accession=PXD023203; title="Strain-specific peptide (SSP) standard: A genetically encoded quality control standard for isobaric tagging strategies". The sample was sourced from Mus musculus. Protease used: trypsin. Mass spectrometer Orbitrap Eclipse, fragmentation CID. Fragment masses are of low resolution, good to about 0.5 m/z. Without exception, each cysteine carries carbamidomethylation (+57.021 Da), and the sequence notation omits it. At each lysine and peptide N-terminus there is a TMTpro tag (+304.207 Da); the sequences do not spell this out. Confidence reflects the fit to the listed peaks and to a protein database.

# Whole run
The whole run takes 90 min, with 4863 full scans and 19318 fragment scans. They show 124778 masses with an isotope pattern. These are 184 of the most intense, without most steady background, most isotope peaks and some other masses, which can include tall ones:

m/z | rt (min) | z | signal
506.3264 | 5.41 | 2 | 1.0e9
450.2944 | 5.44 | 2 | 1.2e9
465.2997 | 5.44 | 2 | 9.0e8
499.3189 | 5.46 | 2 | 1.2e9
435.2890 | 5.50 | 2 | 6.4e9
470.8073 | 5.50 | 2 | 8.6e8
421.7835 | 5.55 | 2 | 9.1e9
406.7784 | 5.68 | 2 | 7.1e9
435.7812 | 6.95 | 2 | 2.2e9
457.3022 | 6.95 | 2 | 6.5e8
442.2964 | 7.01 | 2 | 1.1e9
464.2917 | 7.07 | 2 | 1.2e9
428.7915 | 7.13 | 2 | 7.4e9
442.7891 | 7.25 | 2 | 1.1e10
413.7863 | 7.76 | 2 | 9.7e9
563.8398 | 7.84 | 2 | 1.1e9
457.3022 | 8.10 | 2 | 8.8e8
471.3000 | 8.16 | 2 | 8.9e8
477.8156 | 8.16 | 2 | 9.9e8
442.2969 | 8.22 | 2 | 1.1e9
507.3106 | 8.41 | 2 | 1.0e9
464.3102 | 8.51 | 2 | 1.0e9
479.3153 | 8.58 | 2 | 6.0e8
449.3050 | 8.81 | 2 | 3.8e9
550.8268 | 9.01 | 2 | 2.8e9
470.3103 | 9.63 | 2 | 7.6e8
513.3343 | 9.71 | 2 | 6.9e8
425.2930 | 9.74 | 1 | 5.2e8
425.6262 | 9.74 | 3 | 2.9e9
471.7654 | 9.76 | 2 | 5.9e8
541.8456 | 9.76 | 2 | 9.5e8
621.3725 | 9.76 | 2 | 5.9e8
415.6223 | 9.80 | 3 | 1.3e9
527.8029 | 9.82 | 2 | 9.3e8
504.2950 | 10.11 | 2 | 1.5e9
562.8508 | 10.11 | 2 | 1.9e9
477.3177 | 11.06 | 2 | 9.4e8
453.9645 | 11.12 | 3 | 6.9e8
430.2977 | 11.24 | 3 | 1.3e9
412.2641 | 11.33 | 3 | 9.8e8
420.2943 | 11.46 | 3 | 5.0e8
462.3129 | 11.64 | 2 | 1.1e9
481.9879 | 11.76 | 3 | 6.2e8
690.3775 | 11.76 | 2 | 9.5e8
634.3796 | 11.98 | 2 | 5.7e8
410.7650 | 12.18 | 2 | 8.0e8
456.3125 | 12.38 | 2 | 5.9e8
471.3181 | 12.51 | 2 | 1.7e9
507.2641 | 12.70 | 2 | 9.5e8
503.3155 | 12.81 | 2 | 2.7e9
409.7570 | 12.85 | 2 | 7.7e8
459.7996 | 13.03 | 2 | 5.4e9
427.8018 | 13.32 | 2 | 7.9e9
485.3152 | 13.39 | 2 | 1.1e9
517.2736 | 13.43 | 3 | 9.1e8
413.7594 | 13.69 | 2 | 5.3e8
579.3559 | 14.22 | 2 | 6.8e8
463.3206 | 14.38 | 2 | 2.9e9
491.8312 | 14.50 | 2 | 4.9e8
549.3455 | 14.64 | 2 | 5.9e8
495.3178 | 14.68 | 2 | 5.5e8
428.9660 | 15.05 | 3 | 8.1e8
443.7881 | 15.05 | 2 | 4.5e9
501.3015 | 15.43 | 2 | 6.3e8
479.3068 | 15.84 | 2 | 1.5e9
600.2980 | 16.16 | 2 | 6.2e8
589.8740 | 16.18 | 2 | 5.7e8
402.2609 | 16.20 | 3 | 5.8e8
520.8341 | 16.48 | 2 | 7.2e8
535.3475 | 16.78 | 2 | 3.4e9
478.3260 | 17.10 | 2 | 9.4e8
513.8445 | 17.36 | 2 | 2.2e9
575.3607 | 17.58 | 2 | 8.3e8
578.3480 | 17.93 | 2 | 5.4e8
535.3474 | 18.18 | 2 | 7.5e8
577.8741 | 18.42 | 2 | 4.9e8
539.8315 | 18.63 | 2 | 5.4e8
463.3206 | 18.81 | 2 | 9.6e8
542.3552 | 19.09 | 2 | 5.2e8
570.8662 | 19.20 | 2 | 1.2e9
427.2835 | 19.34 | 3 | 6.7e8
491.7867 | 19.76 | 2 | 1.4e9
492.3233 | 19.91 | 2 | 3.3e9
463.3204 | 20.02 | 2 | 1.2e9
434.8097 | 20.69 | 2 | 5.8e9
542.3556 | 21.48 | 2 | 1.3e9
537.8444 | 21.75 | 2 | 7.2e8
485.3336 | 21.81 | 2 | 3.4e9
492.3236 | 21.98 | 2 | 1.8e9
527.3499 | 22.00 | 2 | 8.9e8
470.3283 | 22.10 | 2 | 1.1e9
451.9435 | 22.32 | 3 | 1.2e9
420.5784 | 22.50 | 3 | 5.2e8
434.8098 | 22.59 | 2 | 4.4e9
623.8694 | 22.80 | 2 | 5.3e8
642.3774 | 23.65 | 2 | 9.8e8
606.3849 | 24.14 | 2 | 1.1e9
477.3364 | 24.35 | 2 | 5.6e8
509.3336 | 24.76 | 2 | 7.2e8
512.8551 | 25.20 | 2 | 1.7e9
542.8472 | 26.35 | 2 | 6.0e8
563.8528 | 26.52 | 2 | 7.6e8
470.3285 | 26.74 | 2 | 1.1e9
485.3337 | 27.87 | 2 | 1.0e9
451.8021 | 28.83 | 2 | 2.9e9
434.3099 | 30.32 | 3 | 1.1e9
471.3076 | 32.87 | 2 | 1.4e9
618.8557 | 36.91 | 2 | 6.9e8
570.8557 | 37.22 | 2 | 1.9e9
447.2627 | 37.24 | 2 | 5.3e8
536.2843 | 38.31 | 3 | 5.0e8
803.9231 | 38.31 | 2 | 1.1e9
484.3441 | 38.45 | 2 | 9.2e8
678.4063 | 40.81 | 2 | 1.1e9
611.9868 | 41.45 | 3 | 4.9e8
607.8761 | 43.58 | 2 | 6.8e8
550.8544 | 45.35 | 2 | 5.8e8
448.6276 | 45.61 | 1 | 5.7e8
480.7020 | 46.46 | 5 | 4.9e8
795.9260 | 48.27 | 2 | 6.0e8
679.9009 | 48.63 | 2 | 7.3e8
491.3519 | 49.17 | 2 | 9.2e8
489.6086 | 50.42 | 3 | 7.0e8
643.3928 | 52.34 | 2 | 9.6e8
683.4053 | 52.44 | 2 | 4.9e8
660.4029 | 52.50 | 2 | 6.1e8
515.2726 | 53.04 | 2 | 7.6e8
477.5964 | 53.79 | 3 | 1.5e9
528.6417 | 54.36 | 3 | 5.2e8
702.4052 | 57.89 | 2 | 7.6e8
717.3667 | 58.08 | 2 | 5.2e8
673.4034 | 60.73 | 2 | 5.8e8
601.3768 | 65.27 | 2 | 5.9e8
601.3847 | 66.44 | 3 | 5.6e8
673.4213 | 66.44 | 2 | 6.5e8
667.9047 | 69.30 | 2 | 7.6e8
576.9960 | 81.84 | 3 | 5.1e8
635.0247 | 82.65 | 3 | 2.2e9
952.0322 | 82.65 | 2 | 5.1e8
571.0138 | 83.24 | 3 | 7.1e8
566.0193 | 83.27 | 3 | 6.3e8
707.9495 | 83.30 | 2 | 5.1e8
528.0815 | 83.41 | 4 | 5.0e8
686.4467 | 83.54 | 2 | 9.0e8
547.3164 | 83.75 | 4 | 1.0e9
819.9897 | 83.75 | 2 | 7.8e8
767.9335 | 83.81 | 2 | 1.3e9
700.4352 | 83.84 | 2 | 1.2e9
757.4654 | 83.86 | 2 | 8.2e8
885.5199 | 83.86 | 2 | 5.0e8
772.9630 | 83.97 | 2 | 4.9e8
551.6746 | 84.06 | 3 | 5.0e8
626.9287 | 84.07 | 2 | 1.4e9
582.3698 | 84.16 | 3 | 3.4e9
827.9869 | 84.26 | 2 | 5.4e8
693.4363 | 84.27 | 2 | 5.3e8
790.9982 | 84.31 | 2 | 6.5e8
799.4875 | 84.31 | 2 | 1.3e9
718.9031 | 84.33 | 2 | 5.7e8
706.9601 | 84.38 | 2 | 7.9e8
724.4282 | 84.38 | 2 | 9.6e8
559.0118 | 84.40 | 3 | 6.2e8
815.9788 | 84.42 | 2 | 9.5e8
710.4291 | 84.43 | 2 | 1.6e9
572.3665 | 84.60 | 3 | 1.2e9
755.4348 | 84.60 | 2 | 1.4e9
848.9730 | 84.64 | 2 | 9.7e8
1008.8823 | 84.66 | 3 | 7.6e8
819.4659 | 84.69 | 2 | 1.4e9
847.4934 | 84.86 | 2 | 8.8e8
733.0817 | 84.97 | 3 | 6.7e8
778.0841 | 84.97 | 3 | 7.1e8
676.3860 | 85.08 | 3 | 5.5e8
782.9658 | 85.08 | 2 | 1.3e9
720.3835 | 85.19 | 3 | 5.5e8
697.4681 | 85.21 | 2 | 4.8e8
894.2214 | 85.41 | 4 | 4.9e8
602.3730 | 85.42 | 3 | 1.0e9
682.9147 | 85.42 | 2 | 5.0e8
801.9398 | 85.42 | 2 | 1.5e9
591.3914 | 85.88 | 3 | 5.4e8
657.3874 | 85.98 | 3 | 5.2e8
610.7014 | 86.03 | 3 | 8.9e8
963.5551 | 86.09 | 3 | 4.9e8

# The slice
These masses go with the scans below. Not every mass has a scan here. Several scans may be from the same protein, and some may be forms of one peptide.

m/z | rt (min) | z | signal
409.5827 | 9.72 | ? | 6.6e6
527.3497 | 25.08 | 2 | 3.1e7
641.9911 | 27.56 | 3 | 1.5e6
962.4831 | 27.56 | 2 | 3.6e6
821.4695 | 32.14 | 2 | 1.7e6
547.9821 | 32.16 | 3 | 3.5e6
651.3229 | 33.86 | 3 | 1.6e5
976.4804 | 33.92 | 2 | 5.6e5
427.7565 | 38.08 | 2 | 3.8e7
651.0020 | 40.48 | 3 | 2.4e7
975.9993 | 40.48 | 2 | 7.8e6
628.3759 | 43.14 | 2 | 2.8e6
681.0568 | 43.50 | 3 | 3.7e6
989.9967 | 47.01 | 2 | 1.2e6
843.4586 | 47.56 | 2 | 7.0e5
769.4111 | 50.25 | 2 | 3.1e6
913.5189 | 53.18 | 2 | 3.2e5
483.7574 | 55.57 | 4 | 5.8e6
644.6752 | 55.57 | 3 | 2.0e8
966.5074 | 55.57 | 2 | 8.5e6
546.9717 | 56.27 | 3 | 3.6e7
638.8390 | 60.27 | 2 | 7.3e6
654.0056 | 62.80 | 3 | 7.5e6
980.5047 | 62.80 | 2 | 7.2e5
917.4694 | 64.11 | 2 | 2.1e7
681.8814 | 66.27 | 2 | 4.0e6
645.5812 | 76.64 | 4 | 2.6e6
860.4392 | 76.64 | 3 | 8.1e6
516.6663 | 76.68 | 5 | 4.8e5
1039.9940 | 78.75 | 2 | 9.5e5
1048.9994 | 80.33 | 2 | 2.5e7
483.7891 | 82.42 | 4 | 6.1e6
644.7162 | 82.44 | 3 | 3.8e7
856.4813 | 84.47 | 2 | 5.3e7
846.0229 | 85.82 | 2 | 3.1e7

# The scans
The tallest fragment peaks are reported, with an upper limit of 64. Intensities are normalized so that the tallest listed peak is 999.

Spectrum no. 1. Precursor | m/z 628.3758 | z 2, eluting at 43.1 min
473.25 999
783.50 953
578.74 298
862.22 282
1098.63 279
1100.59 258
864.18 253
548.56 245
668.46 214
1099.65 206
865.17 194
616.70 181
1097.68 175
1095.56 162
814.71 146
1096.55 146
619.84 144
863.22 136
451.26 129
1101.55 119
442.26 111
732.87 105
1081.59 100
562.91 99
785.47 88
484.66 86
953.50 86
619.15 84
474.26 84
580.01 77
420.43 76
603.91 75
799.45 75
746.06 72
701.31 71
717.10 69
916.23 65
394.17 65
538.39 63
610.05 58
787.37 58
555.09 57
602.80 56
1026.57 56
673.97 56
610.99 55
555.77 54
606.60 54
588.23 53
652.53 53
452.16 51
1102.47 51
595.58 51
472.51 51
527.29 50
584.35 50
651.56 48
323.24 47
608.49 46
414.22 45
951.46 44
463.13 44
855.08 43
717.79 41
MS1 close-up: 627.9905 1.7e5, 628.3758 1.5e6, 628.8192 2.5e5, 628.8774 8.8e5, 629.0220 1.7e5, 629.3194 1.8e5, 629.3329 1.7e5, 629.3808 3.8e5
Fragment ions:
473.25  y4
588.23  y5 +D
701.31  y6 +L
442.26  b1 +H
668.46  b3 +LL
783.50  b4 +D
953.50  b6 +GI
1081.59  b7 +Q
414.22  a1
527.29  a2
474.26  y4 13C
Plausible peptides:
1. HLLDGIQR, very high, 99%

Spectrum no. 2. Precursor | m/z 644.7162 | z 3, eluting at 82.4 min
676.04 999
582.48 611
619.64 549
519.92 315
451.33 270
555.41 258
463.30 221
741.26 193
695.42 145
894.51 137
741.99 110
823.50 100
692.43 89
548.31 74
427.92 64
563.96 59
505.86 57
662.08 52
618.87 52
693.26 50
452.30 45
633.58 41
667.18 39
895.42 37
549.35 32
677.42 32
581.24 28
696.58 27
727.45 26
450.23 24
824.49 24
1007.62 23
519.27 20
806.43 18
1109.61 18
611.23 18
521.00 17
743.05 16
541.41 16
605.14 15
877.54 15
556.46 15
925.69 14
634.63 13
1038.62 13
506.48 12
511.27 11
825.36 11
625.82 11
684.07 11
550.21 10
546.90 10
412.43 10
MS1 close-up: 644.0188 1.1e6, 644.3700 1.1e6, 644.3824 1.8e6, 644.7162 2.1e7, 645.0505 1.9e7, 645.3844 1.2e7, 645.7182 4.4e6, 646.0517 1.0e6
Fragment ions:
451.33  y1 +K
582.48  y2 +M
695.42  y3 +L
823.50  y4 +Q
894.51  y5 +A
1007.62  y6 +I
427.92  b5 2+
463.30  b6 2+ +A
1038.62  b7 +I
519.92  b7 2+
1109.61  b8 +A
555.41  b8 2+
619.64  b9 2+ +Q
676.04  b10 2+ +L
741.26  b11 2+ +M
677.42  y3-H2O
452.30  y1 13C
824.49  y4 13C
895.42  y5 13C
Plausible peptides:
1. VHANQAIAQLMK, very high, 99%

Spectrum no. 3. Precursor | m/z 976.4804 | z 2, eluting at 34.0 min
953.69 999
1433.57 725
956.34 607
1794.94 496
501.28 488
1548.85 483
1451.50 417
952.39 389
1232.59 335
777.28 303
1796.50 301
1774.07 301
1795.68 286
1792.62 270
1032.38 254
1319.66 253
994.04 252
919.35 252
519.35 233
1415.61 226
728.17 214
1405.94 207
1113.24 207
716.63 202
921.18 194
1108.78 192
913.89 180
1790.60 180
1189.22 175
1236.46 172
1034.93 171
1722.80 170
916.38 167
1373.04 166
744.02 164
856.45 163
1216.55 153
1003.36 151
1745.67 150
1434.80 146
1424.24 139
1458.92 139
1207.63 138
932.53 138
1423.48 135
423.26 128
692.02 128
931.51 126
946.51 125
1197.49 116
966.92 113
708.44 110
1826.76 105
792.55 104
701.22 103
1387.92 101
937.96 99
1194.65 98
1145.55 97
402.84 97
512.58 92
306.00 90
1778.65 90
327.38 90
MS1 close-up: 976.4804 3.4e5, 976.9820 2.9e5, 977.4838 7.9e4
Fragment ions:
501.28  y4
931.51  y8
1032.38  y9 +T
1145.55  y10 +L
1232.59  y11 +S
1319.66  y12 +S
1433.57  y13 +N
519.35  b2 +VD
1207.63  b9
1451.50  b11 +S(fo)E
856.45  y7-H2O
1415.61  y13-H2O
1548.85  y14 or b12
Plausible peptides:
1. VDNSSLTGES(fo)EPQTR, high, 85%
2. other, very low, 15%

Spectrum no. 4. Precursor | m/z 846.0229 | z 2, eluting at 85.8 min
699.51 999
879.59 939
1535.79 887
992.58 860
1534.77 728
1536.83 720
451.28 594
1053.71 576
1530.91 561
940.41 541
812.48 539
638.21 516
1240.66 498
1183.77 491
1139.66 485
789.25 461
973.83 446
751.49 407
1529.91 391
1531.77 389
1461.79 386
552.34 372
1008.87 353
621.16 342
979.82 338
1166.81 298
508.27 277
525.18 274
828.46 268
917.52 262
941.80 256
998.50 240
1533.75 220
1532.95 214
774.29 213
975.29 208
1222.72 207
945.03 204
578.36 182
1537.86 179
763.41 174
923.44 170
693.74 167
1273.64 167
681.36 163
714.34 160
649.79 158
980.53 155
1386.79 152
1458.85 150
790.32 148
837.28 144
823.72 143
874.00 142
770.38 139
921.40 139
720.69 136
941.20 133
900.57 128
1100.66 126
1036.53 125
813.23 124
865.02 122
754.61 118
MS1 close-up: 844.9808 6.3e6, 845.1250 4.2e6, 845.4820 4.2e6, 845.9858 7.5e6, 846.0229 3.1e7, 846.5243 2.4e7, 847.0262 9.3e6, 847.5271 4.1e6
Fragment ions:
451.28  y1 +K
552.34  y2 +T
699.51  y3 +F
812.48  y4 +I
940.41  y5 +Q
1053.71  y6 +L
1166.81  y7 +L
525.18  b2 +GY
638.21  b3 +L
751.49  b4 +L
879.59  b5 +Q
992.58  b6 +I
1139.66  b7 +F
1240.66  b8 +T
681.36  y3-H2O
508.27  b2-NH3
1222.72  b8-H2O
837.28  p-H2O 2+
Plausible peptides:
1. GYLLQIFTK, very high, 99%

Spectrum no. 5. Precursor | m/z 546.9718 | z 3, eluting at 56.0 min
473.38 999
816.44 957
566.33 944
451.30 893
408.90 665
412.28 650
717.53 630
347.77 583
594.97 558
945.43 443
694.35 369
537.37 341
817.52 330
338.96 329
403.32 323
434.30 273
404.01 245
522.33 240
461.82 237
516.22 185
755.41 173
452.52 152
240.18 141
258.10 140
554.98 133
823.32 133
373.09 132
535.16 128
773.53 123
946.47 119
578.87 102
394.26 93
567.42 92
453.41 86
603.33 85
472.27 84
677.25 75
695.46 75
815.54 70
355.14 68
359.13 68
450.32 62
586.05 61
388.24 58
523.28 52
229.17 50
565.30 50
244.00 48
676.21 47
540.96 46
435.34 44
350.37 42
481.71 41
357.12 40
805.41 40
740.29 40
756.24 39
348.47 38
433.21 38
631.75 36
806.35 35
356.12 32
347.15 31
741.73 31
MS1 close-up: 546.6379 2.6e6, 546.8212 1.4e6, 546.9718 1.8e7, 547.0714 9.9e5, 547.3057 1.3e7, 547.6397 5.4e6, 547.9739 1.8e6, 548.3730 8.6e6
Fragment ions:
451.30  y1 +K
566.33  y2 +D
694.35  y3 +Q
347.77  y3 2+
823.32  y4 +E
412.28  y4 2+
461.82  y5 2+ +V
554.98  y6 2+ +W
603.33  y7 2+ +P
816.44  b4
408.90  b4 2+
945.43  b5 +E
473.38  b5 2+
537.37  b6 2+ +Q
594.97  b7 2+ +D
805.41  y4-H2O
434.30  b1 or y1-NH3
567.42  y2 13C
695.46  y3 13C
817.52  b4 13C
946.47  b5 13C
Plausible peptides:
1. EPWVEQDK, very high, 99%

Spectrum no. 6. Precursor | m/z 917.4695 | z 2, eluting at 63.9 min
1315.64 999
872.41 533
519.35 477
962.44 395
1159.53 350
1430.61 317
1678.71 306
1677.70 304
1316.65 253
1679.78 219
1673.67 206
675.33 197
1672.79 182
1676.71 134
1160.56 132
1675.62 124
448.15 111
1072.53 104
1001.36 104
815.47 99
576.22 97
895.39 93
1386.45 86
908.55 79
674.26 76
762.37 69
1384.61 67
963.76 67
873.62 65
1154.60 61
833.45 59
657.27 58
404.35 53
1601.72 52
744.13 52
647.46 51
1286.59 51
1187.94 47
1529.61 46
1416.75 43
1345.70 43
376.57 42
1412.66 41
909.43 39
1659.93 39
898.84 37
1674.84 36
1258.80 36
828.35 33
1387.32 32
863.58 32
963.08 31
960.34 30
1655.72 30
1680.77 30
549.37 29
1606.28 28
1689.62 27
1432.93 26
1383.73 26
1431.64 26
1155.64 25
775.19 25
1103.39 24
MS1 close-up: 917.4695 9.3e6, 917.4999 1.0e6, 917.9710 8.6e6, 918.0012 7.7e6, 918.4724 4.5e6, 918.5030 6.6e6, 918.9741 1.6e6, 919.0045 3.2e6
Fragment ions:
448.15  y3 +SWR
674.26  y5 +PE
775.19  y6 +T
872.41  y7 +P
1001.36  y8 +E
1072.53  y9 +A
1159.53  y10 +S
1315.64  y12 +GV
1430.61  y13 +D
404.35  b1 +V
519.35  b2 +D
576.22  b3 +G
675.33  b4 +V
762.37  b5 +S
833.45  b6 +A
962.44  b7 +E
1160.56  b9 +PT
1386.45  b11 +PE
1412.66  y13-H2O
815.47  b6-H2O
647.46  a4
908.55  p-H2O 2+
1316.65  y12 13C
1387.32  b11 13C
1431.64  y13 13C
Plausible peptides:
1. VDGVSAEPTPESWR, very high, 99%

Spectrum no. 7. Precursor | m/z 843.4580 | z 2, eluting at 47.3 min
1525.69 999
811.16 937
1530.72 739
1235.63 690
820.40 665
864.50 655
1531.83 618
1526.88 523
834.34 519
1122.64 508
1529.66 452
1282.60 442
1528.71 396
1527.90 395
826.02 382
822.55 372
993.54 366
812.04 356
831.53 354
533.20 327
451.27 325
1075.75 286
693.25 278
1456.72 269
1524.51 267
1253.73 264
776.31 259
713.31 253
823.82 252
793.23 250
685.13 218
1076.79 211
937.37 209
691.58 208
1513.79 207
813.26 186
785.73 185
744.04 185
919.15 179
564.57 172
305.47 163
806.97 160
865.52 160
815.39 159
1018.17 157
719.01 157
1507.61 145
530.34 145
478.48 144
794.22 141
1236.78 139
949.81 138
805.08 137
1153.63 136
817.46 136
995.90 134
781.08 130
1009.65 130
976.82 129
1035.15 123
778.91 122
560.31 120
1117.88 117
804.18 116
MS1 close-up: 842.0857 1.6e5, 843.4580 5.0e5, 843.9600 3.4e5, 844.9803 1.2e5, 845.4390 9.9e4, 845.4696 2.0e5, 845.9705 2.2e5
Fragment ions:
451.27  y1 +K
564.57  y2 +I
693.25  y3 +E
822.55  y4 +E
937.37  y5 +D
1153.63  y7 +TS(fo)
1282.60  y8 +E
533.20  b2 +VE
864.50  b5 +TS(fo)D
993.54  b6 +E
1122.64  b7 +E
1235.63  b8 +I
834.34  p-H2O 2+
865.52  b5 13C
1236.78  b8 13C
Plausible peptides:
1. VETS(fo)DEEIK, low, 50%
2. VET(fo)SDEEIK, low, 40%

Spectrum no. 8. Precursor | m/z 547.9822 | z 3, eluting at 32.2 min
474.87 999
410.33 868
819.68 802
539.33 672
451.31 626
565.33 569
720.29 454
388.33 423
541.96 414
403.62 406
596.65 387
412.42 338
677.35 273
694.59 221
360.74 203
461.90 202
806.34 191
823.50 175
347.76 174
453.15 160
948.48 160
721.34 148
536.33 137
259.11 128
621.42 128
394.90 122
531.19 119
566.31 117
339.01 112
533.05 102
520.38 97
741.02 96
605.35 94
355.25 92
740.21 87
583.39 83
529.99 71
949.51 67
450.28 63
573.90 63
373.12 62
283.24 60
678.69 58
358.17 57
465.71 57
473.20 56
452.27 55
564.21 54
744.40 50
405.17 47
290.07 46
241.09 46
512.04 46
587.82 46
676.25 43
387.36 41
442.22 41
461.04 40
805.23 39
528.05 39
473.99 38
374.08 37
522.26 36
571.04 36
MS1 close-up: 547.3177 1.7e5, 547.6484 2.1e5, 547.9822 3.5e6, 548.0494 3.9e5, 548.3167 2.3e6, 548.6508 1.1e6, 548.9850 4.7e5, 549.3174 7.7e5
Fragment ions:
451.31  y1 +K
565.33  y2 +N
283.24  y2 2+
694.59  y3 +E
347.76  y3 2+
823.50  y4 +E
412.42  y4 2+
461.90  y5 2+ +V
621.42  b3 +TTN
720.29  b4 +V
360.74  b4 2+
819.68  b5 +V
410.33  b5 2+
948.48  b6 +E
474.87  b6 2+
539.33  b7 2+ +E
596.65  b8 2+ +N
677.35  y3-NH3
541.96  p-H2O 3+
452.27  y1 13C
566.31  y2 13C
721.34  b4 13C
949.51  b6 13C
Plausible peptides:
1. TTNVVEENK, very high, 99%

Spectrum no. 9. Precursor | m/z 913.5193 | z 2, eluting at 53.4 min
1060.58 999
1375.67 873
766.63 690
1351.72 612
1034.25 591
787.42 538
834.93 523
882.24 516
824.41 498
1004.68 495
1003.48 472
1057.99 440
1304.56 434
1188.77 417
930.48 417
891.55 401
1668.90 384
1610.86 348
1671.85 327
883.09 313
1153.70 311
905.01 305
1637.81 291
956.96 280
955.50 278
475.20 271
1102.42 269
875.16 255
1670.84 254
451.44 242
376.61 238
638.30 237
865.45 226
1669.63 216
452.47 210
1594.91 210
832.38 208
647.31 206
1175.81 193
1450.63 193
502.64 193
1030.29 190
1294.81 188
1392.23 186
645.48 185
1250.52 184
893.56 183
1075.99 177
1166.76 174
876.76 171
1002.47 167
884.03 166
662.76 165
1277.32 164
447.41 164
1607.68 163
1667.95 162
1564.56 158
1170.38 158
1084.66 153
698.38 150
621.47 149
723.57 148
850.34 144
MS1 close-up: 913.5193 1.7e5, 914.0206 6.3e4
Fragment ions:
451.44  y1 +K
647.31  y3 +PV
1003.48  y7
502.64  y7 2+
1060.58  y8 +G
1188.77  y9 +Q
1351.72  y10 +Y
1450.63  y11 +V
475.20  b2 +AV
638.30  b3 +Y
766.63  b4 +Q
1375.67  b11
832.38  y5-NH3
447.41  a2
Plausible peptides:
1. AVYQGPGS(fo)SPVK, low, 45%
2. AVYQGPGSS(fo)PVK, low, 40%

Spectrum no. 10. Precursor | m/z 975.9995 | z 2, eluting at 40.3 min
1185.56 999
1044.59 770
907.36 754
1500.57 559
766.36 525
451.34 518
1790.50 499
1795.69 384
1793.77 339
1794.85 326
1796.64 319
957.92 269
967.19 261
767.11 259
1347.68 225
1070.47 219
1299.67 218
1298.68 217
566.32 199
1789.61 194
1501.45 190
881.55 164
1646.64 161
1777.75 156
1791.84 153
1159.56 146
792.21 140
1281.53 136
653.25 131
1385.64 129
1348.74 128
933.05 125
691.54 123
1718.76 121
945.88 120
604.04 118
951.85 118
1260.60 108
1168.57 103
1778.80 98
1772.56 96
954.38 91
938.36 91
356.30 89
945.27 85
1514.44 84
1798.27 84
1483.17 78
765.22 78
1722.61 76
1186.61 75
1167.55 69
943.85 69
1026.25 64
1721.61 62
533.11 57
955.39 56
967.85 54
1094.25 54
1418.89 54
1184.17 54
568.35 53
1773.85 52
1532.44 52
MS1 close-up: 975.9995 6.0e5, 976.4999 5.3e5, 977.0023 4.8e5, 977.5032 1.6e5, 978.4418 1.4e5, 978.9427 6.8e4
Fragment ions:
451.34  y1 +K
566.32  y2 +D
653.25  y3 +S
766.36  y4 +L
881.55  y5 +D
1044.59  y6 +Y
1159.56  y7 +D
1260.60  y8 +T
1347.68  y9 +S
1418.89  y10 +A
767.11  y11 2+ +N
691.54  b4
907.36  b6 +TD
1070.47  b7 +Y
1185.56  b8 +D
1298.68  b9 +L
1385.64  b10 +S
1500.57  b11 +D
1167.55  b8-H2O
1168.57  b8-NH3
1281.53  b9-NH3
967.19  p-H2O 2+
1186.61  b8 13C
1299.67  b9 13C
1348.74  y9 13C
1501.45  b11 13C
Plausible peptides:
1. NNASTDYDLSDK, very high, 99%

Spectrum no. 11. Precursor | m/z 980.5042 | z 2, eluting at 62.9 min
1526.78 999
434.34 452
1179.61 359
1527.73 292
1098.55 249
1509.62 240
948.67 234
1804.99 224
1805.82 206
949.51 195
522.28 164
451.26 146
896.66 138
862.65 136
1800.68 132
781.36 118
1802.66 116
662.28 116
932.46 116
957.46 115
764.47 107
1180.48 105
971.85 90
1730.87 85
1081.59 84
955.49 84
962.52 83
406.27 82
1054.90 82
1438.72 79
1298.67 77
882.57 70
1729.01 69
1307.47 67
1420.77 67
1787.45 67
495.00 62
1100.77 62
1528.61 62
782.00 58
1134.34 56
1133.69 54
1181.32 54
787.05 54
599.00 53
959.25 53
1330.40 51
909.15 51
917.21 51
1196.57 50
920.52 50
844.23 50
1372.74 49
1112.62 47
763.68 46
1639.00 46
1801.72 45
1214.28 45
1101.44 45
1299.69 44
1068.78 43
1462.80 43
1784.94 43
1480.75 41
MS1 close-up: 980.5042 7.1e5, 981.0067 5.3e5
Fragment ions:
451.26  y1 +K
522.28  y2 +A
781.36  y4 +QM
896.66  y5 +D
1098.55  y7 +SS(fo)
1298.67  y9 +TV
1526.78  y11 +PM
434.34  b1 +E
662.28  b3 +PM
862.65  b5 +TV
1179.61  b8 +SS(fo)D
1307.47  b9 +Q
1438.72  b10 +M
1509.62  b11 +A
1081.59  y7-NH3
1420.77  b10-H2O
406.27  a1
971.85  p-H2O 2+
1180.48  b8 13C
1299.69  y9 13C
1527.73  y11 13C
Plausible peptides:
1. EPMTVSS(fo)DQMAK, high, 85%
2. EPMTVS(fo)SDQMAK, very low, 5%

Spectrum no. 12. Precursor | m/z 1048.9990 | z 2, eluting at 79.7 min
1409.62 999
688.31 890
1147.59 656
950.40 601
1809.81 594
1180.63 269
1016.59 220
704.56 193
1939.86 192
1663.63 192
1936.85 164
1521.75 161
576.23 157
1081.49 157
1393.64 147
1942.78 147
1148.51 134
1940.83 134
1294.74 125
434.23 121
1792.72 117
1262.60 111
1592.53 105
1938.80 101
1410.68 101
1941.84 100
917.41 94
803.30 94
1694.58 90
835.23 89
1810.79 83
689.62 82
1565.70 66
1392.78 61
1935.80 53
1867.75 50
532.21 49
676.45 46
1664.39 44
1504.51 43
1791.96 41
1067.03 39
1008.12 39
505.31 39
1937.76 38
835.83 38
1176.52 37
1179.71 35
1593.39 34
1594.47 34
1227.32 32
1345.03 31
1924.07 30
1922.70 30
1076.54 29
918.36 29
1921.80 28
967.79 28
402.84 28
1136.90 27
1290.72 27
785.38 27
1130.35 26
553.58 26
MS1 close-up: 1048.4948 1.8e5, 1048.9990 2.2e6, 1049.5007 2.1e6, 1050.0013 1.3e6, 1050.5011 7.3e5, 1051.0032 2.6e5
Fragment ions:
532.21  y4
688.31  y6 +GV
803.30  y7 +D
917.41  y8 +N
1016.59  y9 +V
1147.59  y10 +M
1262.60  y11 +D
1393.64  y12 +M
1521.75  y13 +Q
1592.53  y14 +A
1663.63  y15 +A
434.23  b1 +E
505.31  b2 +A
576.23  b3 +A
704.56  b4 +Q
835.23  b5 +M
950.40  b6 +D
1081.49  b7 +M
1180.63  b8 +V
1294.74  b9 +N
1409.62  b10 +D
1565.70  b12 +GV
1694.58  b13 +E
1809.81  b14 +D
785.38  y7-H2O
1504.51  y13-NH3
1392.78  b10-NH3
1791.96  b14-H2O
1792.72  b14-NH3
676.45  a4
918.36  y8 13C
1148.51  y10 13C
1410.68  b10 13C
1593.39  y14 13C
1810.79  b14 13C
Plausible peptides:
1. EAAQMDMVNDGVEDLR, very high, 99%

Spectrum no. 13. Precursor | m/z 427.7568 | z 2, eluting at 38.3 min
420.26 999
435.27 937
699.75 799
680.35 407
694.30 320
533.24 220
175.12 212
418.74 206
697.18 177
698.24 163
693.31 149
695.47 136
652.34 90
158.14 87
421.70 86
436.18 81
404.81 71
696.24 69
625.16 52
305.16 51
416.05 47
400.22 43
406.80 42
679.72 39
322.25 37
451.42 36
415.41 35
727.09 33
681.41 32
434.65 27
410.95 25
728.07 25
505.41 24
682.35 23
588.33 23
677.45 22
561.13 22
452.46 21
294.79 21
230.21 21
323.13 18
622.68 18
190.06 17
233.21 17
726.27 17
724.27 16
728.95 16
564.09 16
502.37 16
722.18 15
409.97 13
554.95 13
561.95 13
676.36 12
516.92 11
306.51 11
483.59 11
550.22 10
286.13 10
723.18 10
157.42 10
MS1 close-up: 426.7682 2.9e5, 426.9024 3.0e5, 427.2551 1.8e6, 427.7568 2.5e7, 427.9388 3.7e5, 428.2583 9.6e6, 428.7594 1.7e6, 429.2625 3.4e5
Fragment ions: none
Plausible peptides: no reliable match

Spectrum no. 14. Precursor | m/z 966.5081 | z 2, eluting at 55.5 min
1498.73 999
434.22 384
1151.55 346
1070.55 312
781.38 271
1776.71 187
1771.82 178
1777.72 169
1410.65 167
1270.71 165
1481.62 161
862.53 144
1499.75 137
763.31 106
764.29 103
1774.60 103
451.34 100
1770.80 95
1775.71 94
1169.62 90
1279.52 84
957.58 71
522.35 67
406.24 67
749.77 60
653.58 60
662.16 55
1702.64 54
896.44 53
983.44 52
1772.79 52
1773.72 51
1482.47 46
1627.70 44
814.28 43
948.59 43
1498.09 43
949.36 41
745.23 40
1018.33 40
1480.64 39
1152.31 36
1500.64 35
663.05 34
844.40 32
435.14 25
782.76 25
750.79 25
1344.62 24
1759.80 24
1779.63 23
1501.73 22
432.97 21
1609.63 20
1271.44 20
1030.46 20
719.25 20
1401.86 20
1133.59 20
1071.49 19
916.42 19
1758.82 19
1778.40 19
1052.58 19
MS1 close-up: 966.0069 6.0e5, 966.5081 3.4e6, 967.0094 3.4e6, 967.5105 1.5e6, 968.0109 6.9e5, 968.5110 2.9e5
Against scan 11, this peptide measures about 27.99 Da lighter. Recurring here: that scan's b1, b5, y1, y2, y4 and y5. Moved by the same mass: that scan's b8 to 1151.55, b9 to 1279.52, b10 to 1410.65, b11 to 1481.62, y7 to 1070.55.
Fragment ions:
451.34  y1 +K
522.35  y2 +A
653.58  y3 +M
781.38  y4 +Q
896.44  y5 +D
983.44  y6 +S
1070.55  y7 +S
1169.62  y8 +V
1270.71  y9 +T
1498.73  y11 +PM
434.22  b1 +E
763.31  b4 +PMT
862.53  b5 +V
1151.55  b8 +SSD
1279.52  b9 +Q
1410.65  b10 +M
1481.62  b11 +A
1052.58  y7-H2O
844.40  b5-H2O
1133.59  b8-H2O
406.24  a1
957.58  p-H2O 2+
435.14  b1 13C
1071.49  y7 13C
1482.47  b11 13C
1499.75  y11 13C
Plausible peptides:
1. EPMTVSSDQMAK, very high, 99%

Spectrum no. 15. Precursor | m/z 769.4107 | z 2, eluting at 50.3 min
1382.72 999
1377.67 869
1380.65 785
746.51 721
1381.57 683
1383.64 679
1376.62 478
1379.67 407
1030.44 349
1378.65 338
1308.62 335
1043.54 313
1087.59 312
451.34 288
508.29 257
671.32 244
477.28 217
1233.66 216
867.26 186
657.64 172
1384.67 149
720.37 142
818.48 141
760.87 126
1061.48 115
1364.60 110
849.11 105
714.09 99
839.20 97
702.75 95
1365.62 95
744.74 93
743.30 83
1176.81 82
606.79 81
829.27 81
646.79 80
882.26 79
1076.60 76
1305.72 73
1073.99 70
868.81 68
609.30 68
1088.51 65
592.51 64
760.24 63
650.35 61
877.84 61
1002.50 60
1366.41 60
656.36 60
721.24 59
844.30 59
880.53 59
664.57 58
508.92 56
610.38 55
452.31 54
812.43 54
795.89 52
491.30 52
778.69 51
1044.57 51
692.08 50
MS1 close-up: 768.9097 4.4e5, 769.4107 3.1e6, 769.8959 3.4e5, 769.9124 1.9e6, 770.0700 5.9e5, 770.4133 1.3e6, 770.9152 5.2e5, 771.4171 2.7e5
Fragment ions:
451.34  y1 +K
508.29  y2 +G
671.32  y3 +Y
818.48  y4 +F
1061.48  y6 +T(fo)N
477.28  b2 +GD
720.37  b4 +T(fo)N
867.26  b5 +F
1030.44  b6 +Y
1087.59  b7 +G
491.30  y2-NH3
1002.50  a6
452.31  y1 13C
721.24  b4 13C
1088.51  b7 13C
Plausible peptides:
1. GDT(fo)NFYGK, high, 90%

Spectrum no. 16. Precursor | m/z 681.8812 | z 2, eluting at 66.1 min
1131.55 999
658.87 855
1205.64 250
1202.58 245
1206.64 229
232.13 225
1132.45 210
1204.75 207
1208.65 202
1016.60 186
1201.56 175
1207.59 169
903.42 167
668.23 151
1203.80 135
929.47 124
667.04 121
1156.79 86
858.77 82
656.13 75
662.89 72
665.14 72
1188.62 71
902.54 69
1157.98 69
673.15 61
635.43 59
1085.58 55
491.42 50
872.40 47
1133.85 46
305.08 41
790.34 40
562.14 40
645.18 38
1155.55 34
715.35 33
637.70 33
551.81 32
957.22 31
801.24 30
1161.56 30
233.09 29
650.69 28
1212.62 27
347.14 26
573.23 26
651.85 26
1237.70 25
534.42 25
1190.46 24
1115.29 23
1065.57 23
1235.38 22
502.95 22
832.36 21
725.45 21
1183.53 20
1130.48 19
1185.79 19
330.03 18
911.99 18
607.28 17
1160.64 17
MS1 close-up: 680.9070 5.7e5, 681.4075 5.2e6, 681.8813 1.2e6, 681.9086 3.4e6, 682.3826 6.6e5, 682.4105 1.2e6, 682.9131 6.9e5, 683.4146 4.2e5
Fragment ions:
232.13  y2 +GR
347.14  y3 +D
573.23  y5 +LL
872.40  y8 +AS(fo)I
929.47  y9 +G
790.34  b5
903.42  b6 +L
1016.60  b7 +L
1131.55  b8 +D
1188.62  b9 +G
534.42  a3
1132.45  b8 13C
Plausible peptides:
1. EGAS(fo)ILLDGR, high, 90%

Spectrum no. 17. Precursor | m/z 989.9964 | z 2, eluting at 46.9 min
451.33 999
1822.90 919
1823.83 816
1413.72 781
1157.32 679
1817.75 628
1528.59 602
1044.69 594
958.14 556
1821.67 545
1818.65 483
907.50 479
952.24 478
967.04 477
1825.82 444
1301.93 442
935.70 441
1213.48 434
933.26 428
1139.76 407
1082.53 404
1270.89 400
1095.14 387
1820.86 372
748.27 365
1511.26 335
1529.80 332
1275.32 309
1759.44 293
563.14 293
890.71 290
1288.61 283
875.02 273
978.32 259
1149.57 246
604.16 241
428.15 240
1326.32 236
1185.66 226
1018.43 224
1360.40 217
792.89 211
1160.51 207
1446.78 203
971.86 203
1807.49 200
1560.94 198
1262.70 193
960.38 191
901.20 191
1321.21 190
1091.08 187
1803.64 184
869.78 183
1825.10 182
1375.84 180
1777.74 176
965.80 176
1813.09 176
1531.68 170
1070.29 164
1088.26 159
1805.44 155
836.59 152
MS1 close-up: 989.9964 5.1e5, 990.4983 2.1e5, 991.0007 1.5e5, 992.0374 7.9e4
Against scan 10, the neutral mass is about 27.99 Da heavier. The peaks in common include that scan's y1 and y6. Moved by the same mass: that scan's b6 to 935.70, b8 to 1213.48, b10 to 1413.72, b11 to 1528.59, y8 to 1288.61.
Fragment ions:
451.33  y1 +K
1044.69  y6
1288.61  y8 +T(fo)D
1375.84  y9 +S
1446.78  y10 +A
1560.94  y11 +N
604.16  b3 +NNA
935.70  b6 +ST(fo)D
1213.48  b8 +YD
1413.72  b10 +LS
1528.59  b11 +D
1185.66  a8
Plausible peptides:
1. NNAST(fo)DYDLSDK, moderate, 70%
2. NNAS(fo)TDYDLSDK, very low, 10%
3. NNASTDYDLS(fo)DK, very low, 5%
4. other, very low, 15%

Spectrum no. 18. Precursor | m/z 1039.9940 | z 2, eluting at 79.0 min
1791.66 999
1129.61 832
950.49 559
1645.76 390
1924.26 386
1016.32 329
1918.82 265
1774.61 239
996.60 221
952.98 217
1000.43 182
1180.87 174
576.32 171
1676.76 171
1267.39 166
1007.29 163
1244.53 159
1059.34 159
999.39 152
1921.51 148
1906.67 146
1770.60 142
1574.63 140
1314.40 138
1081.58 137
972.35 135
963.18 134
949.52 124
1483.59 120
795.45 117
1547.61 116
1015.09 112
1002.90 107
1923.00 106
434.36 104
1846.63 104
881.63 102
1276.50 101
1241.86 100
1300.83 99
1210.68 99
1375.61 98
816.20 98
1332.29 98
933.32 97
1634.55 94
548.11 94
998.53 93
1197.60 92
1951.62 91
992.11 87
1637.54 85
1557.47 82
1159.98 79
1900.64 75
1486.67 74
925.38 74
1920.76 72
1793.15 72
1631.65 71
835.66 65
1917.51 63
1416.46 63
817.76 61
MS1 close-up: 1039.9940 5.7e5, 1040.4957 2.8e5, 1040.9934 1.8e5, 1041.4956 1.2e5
Compared with scan 12, this peptide measures about 18.01 Da lighter. Shared peaks include that scan's b1, b3, b5, b6 and b7. Moved by the same mass: scan 12's b12 to 1547.61, b13 to 1676.76, b14 to 1791.66, y9 to 998.53, y10 to 1129.61.
Fragment ions:
998.53  y9
1129.61  y10 +M
1244.53  y11 +D
1375.61  y12 +M
1574.63  y14 +AQ
1645.76  y15 +A
434.36  b1 +E
576.32  b3 +AA
835.66  b5 +QM
950.49  b6 +D
1081.58  b7 +M
1547.61  b12
1676.76  b13 +E
1791.66  b14 +D
1486.67  y13-NH3
933.32  b6-NH3
1276.50  b9-H2O
Plausible peptides:
1. EAAQMDMVND(-h2o)GVEDLR, moderate, 65%
2. EAAQMDMVNDGVE(-h2o)DLR, very low, 15%
3. EAAQMDMVNDGVED(-h2o)LR, very low, 5%
4. other, very low, 15%

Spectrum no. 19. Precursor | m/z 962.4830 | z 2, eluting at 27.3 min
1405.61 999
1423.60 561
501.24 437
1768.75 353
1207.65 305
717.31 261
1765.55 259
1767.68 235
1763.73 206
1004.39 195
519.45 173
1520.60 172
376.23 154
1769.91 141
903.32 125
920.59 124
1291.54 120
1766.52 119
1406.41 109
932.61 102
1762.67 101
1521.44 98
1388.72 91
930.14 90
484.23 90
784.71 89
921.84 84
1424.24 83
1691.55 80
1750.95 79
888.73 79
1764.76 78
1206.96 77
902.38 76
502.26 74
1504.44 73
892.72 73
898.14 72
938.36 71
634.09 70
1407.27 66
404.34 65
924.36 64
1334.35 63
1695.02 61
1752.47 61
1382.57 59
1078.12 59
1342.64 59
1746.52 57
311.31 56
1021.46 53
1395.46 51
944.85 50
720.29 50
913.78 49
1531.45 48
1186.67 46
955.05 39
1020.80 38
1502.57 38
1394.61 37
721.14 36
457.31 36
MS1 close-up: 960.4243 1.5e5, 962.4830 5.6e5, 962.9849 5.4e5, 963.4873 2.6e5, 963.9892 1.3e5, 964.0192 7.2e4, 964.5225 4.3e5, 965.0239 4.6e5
Against scan 3, the neutral mass is about 27.99 Da lighter. Recurring here: scan 3's b2, b9 and y4. Shifted by that mass: scan 3's b11 to 1423.60, y8 to 903.32, y9 to 1004.39, y12 to 1291.54, y13 to 1405.61.
Fragment ions:
501.24  y4
717.31  y6 +SE
903.32  y8 +GE
1004.39  y9 +T
1291.54  y12 +SSL
1405.61  y13 +N
1520.60  y14 +D
519.45  b2 +VD
720.29  b4 +NS
920.59  b6 +SL
1021.46  b7 +T
1207.65  b9 +GE
1423.60  b11 +SE
484.23  y4-NH3
1502.57  y14-H2O
902.38  b6-H2O
376.23  a1
1406.41  y13 13C
1521.44  y14 13C
Plausible peptides:
1. VDNSSLTGESEPQTR, very high, 99%

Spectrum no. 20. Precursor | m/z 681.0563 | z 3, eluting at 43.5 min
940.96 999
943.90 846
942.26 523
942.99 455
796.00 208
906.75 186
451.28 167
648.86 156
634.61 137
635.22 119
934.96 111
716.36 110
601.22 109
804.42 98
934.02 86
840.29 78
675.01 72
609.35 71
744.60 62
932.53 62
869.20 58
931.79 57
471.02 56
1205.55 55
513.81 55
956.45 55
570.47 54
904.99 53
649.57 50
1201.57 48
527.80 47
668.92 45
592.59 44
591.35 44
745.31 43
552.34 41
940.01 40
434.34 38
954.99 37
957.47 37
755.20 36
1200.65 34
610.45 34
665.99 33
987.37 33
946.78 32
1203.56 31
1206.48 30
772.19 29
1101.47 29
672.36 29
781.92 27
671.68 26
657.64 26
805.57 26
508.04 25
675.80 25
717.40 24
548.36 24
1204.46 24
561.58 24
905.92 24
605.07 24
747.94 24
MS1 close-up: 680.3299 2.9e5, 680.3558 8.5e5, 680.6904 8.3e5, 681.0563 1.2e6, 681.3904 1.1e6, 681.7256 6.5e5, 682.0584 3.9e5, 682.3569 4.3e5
Fragment ions:
451.28  y1 +K
940.96  y3 +GK
527.80  y4 2+ +N
601.22  y5 2+ +F
665.99  y6 2+ +E
804.42  y8 2+ +NY
548.36  b2 +EN
840.29  b4 +YE
987.37  b5 +F
1101.47  b6 +N
796.00  b8 2+ +GK
Plausible peptides:
1. ENYEFNGKK, very high, 99%

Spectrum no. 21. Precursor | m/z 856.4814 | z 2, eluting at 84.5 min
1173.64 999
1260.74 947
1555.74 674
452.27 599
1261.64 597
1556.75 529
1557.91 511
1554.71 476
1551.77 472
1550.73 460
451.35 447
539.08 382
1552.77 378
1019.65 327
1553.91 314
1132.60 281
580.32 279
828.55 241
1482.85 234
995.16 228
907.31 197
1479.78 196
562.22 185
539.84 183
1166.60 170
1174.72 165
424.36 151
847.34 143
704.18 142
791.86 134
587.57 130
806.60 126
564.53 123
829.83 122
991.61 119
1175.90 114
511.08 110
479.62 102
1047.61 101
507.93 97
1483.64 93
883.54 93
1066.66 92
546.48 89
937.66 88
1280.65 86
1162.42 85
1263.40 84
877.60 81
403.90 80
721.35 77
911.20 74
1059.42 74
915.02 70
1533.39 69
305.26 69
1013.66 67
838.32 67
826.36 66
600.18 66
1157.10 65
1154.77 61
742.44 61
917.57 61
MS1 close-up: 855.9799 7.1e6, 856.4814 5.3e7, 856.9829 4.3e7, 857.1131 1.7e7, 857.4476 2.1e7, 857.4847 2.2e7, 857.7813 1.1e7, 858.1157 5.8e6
Fragment ions:
451.35  y1 +K
580.32  y2 +E
1019.65  y5 +YYL
539.08  y6 2+ +G
1173.64  y7 +P
587.57  y7 2+
1260.74  y8 +S
452.27  b1 +F
1132.60  b7
1059.42  y6-NH3
424.36  a1
847.34  p-H2O 2+
1174.72  y7 13C
Plausible peptides:
1. FSPGYYLEK, high, 95%

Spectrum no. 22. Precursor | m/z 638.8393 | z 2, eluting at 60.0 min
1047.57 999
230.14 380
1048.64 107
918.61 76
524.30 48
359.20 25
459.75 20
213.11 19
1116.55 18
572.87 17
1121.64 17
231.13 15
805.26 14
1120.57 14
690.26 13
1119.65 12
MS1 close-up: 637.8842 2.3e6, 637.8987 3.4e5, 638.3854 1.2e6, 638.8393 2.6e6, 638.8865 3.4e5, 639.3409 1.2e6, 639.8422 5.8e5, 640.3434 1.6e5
Fragment ions:
230.14  y2 +PN
359.20  y3 +E
918.61  b6
1047.57  b7 +E
524.30  b7 2+
213.11  y2-NH3
1048.64  b7 13C
Plausible peptides:
1. GNLTDLEPN, very high, 99%

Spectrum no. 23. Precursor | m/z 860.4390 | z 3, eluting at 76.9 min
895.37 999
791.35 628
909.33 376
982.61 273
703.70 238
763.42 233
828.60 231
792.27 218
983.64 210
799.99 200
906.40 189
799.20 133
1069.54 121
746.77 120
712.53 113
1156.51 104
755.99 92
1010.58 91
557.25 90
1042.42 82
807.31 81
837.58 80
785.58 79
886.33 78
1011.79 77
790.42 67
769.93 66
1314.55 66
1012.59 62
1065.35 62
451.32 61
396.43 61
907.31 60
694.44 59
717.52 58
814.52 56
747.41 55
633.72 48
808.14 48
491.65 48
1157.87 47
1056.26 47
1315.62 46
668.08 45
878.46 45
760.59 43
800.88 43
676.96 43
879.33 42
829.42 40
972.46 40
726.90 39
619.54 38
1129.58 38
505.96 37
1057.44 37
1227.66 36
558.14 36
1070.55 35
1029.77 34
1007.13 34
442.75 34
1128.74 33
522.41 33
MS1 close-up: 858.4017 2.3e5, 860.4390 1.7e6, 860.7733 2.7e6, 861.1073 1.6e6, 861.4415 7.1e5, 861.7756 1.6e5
Fragment ions:
451.32  y1 +K
522.41  y2 +A
694.44  y4 +GS(fo)
791.35  y5 +P
906.40  y6 +D
1069.54  y7 +Y
1156.51  y8 +S
1227.66  y9 +A
1314.55  y10 +S
799.20  y12 2+ +PW
557.25  b2 +HD
982.61  b6
676.96  b9 2+ +PWS
712.53  b10 2+ +A
755.99  b11 2+ +S
895.37  b13 2+ +YD
746.77  b11-H2O 2+
828.60  b12-H2O 2+
703.70  b10-H2O 2+ or b10-NH3 2+
558.14  b2 13C
792.27  y5 13C
907.31  y6 13C
983.64  b6 13C
1070.55  y7 13C
1315.62  y10 13C
Plausible peptides:
1. HDPSLQPWSASYDPGS(fo)AK, high, 90%

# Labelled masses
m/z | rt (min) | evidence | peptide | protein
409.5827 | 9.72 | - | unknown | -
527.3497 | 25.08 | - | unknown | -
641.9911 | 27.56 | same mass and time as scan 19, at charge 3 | VDNSSLTGESEPQTR | Atp1a1 (or a close relative)
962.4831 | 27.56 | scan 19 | VDNSSLTGESEPQTR | Atp1a1 (or a close relative)
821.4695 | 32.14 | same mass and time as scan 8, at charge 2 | TTNVVEENK | Hmgn5
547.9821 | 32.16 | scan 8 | TTNVVEENK | Hmgn5
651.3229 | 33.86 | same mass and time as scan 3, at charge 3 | VDNSSLTGES(fo)EPQTR | Atp1a1 (or a close relative)
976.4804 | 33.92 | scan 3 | VDNSSLTGES(fo)EPQTR | Atp1a1 (or a close relative)
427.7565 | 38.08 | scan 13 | unknown | -
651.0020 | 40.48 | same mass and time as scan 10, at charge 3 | NNASTDYDLSDK | Rpl3
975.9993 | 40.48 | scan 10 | NNASTDYDLSDK | Rpl3
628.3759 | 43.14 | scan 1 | HLLDGIQR | Csad
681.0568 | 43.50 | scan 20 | ENYEFNGKK | Slc27a2
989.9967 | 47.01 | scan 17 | NNAST(fo)DYDLSDK (site uncertain) | Rpl3
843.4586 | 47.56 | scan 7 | VETS(fo)DEEIK (site uncertain) | Ephx1
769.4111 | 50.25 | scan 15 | GDT(fo)NFYGK | Aldh6a1
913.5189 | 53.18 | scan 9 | AVYQGPGS(fo)SPVK (site uncertain) | Comt
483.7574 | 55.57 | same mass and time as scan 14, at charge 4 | EPMTVSSDQMAK | Ca3
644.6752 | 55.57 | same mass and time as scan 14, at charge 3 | EPMTVSSDQMAK | Ca3
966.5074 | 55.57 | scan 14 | EPMTVSSDQMAK | Ca3
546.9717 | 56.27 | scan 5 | EPWVEQDK | Hpd
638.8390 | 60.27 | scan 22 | GNLTDLEPN | Hpd
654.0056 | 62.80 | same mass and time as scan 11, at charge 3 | EPMTVSS(fo)DQMAK (site uncertain) | Ca3
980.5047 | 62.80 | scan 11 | EPMTVSS(fo)DQMAK (site uncertain) | Ca3
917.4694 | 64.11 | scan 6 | VDGVSAEPTPESWR | Slc27a2
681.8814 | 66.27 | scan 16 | EGAS(fo)ILLDGR | Aldh6a1
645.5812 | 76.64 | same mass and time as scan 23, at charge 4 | HDPSLQPWSASYDPGS(fo)AK | Ca3
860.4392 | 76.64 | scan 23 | HDPSLQPWSASYDPGS(fo)AK | Ca3
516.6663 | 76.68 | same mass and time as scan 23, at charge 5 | HDPSLQPWSASYDPGS(fo)AK | Ca3
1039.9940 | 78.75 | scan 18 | EAAQMDMVND(-h2o)GVEDLR (uncertain) | Gstp1, if the peptide is right
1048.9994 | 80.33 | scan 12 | EAAQMDMVNDGVEDLR | Gstp1
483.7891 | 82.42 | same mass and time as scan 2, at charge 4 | VHANQAIAQLMK | Baat
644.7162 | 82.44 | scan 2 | VHANQAIAQLMK | Baat
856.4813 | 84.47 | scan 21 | FSPGYYLEK | Ugt2b36
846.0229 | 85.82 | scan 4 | GYLLQIFTK | Hpd

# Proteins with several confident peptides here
- Scans 4, 5 and 22: 3 peptides of 4-hydroxyphenylpyruvate dioxygenase (Hpd, P49429). These scans cover residues 120-127, 330-338 and 379-387 of its 393 residues.
- Scans 6 and 20: 2 peptides of Long-chain fatty acid transport protein 2 (Slc27a2, O35488). These scans cover residues 198-211 and 533-541 of its 620 residues.
- Scans 11, 14 and 23: 2 peptides of Carbonic anhydrase 3 (Ca3, P16015). These scans cover residues 40-57 and 213-224 of its 260 residues.
- Scans 15 and 16: 2 peptides of Methylmalonate-semialdehyde/malonate-semialdehyde dehydrogenase [acylating], mitochondrial (Aldh6a1, Q9EQ20). These scans cover residues 377-386 and 493-500 of its 535 residues.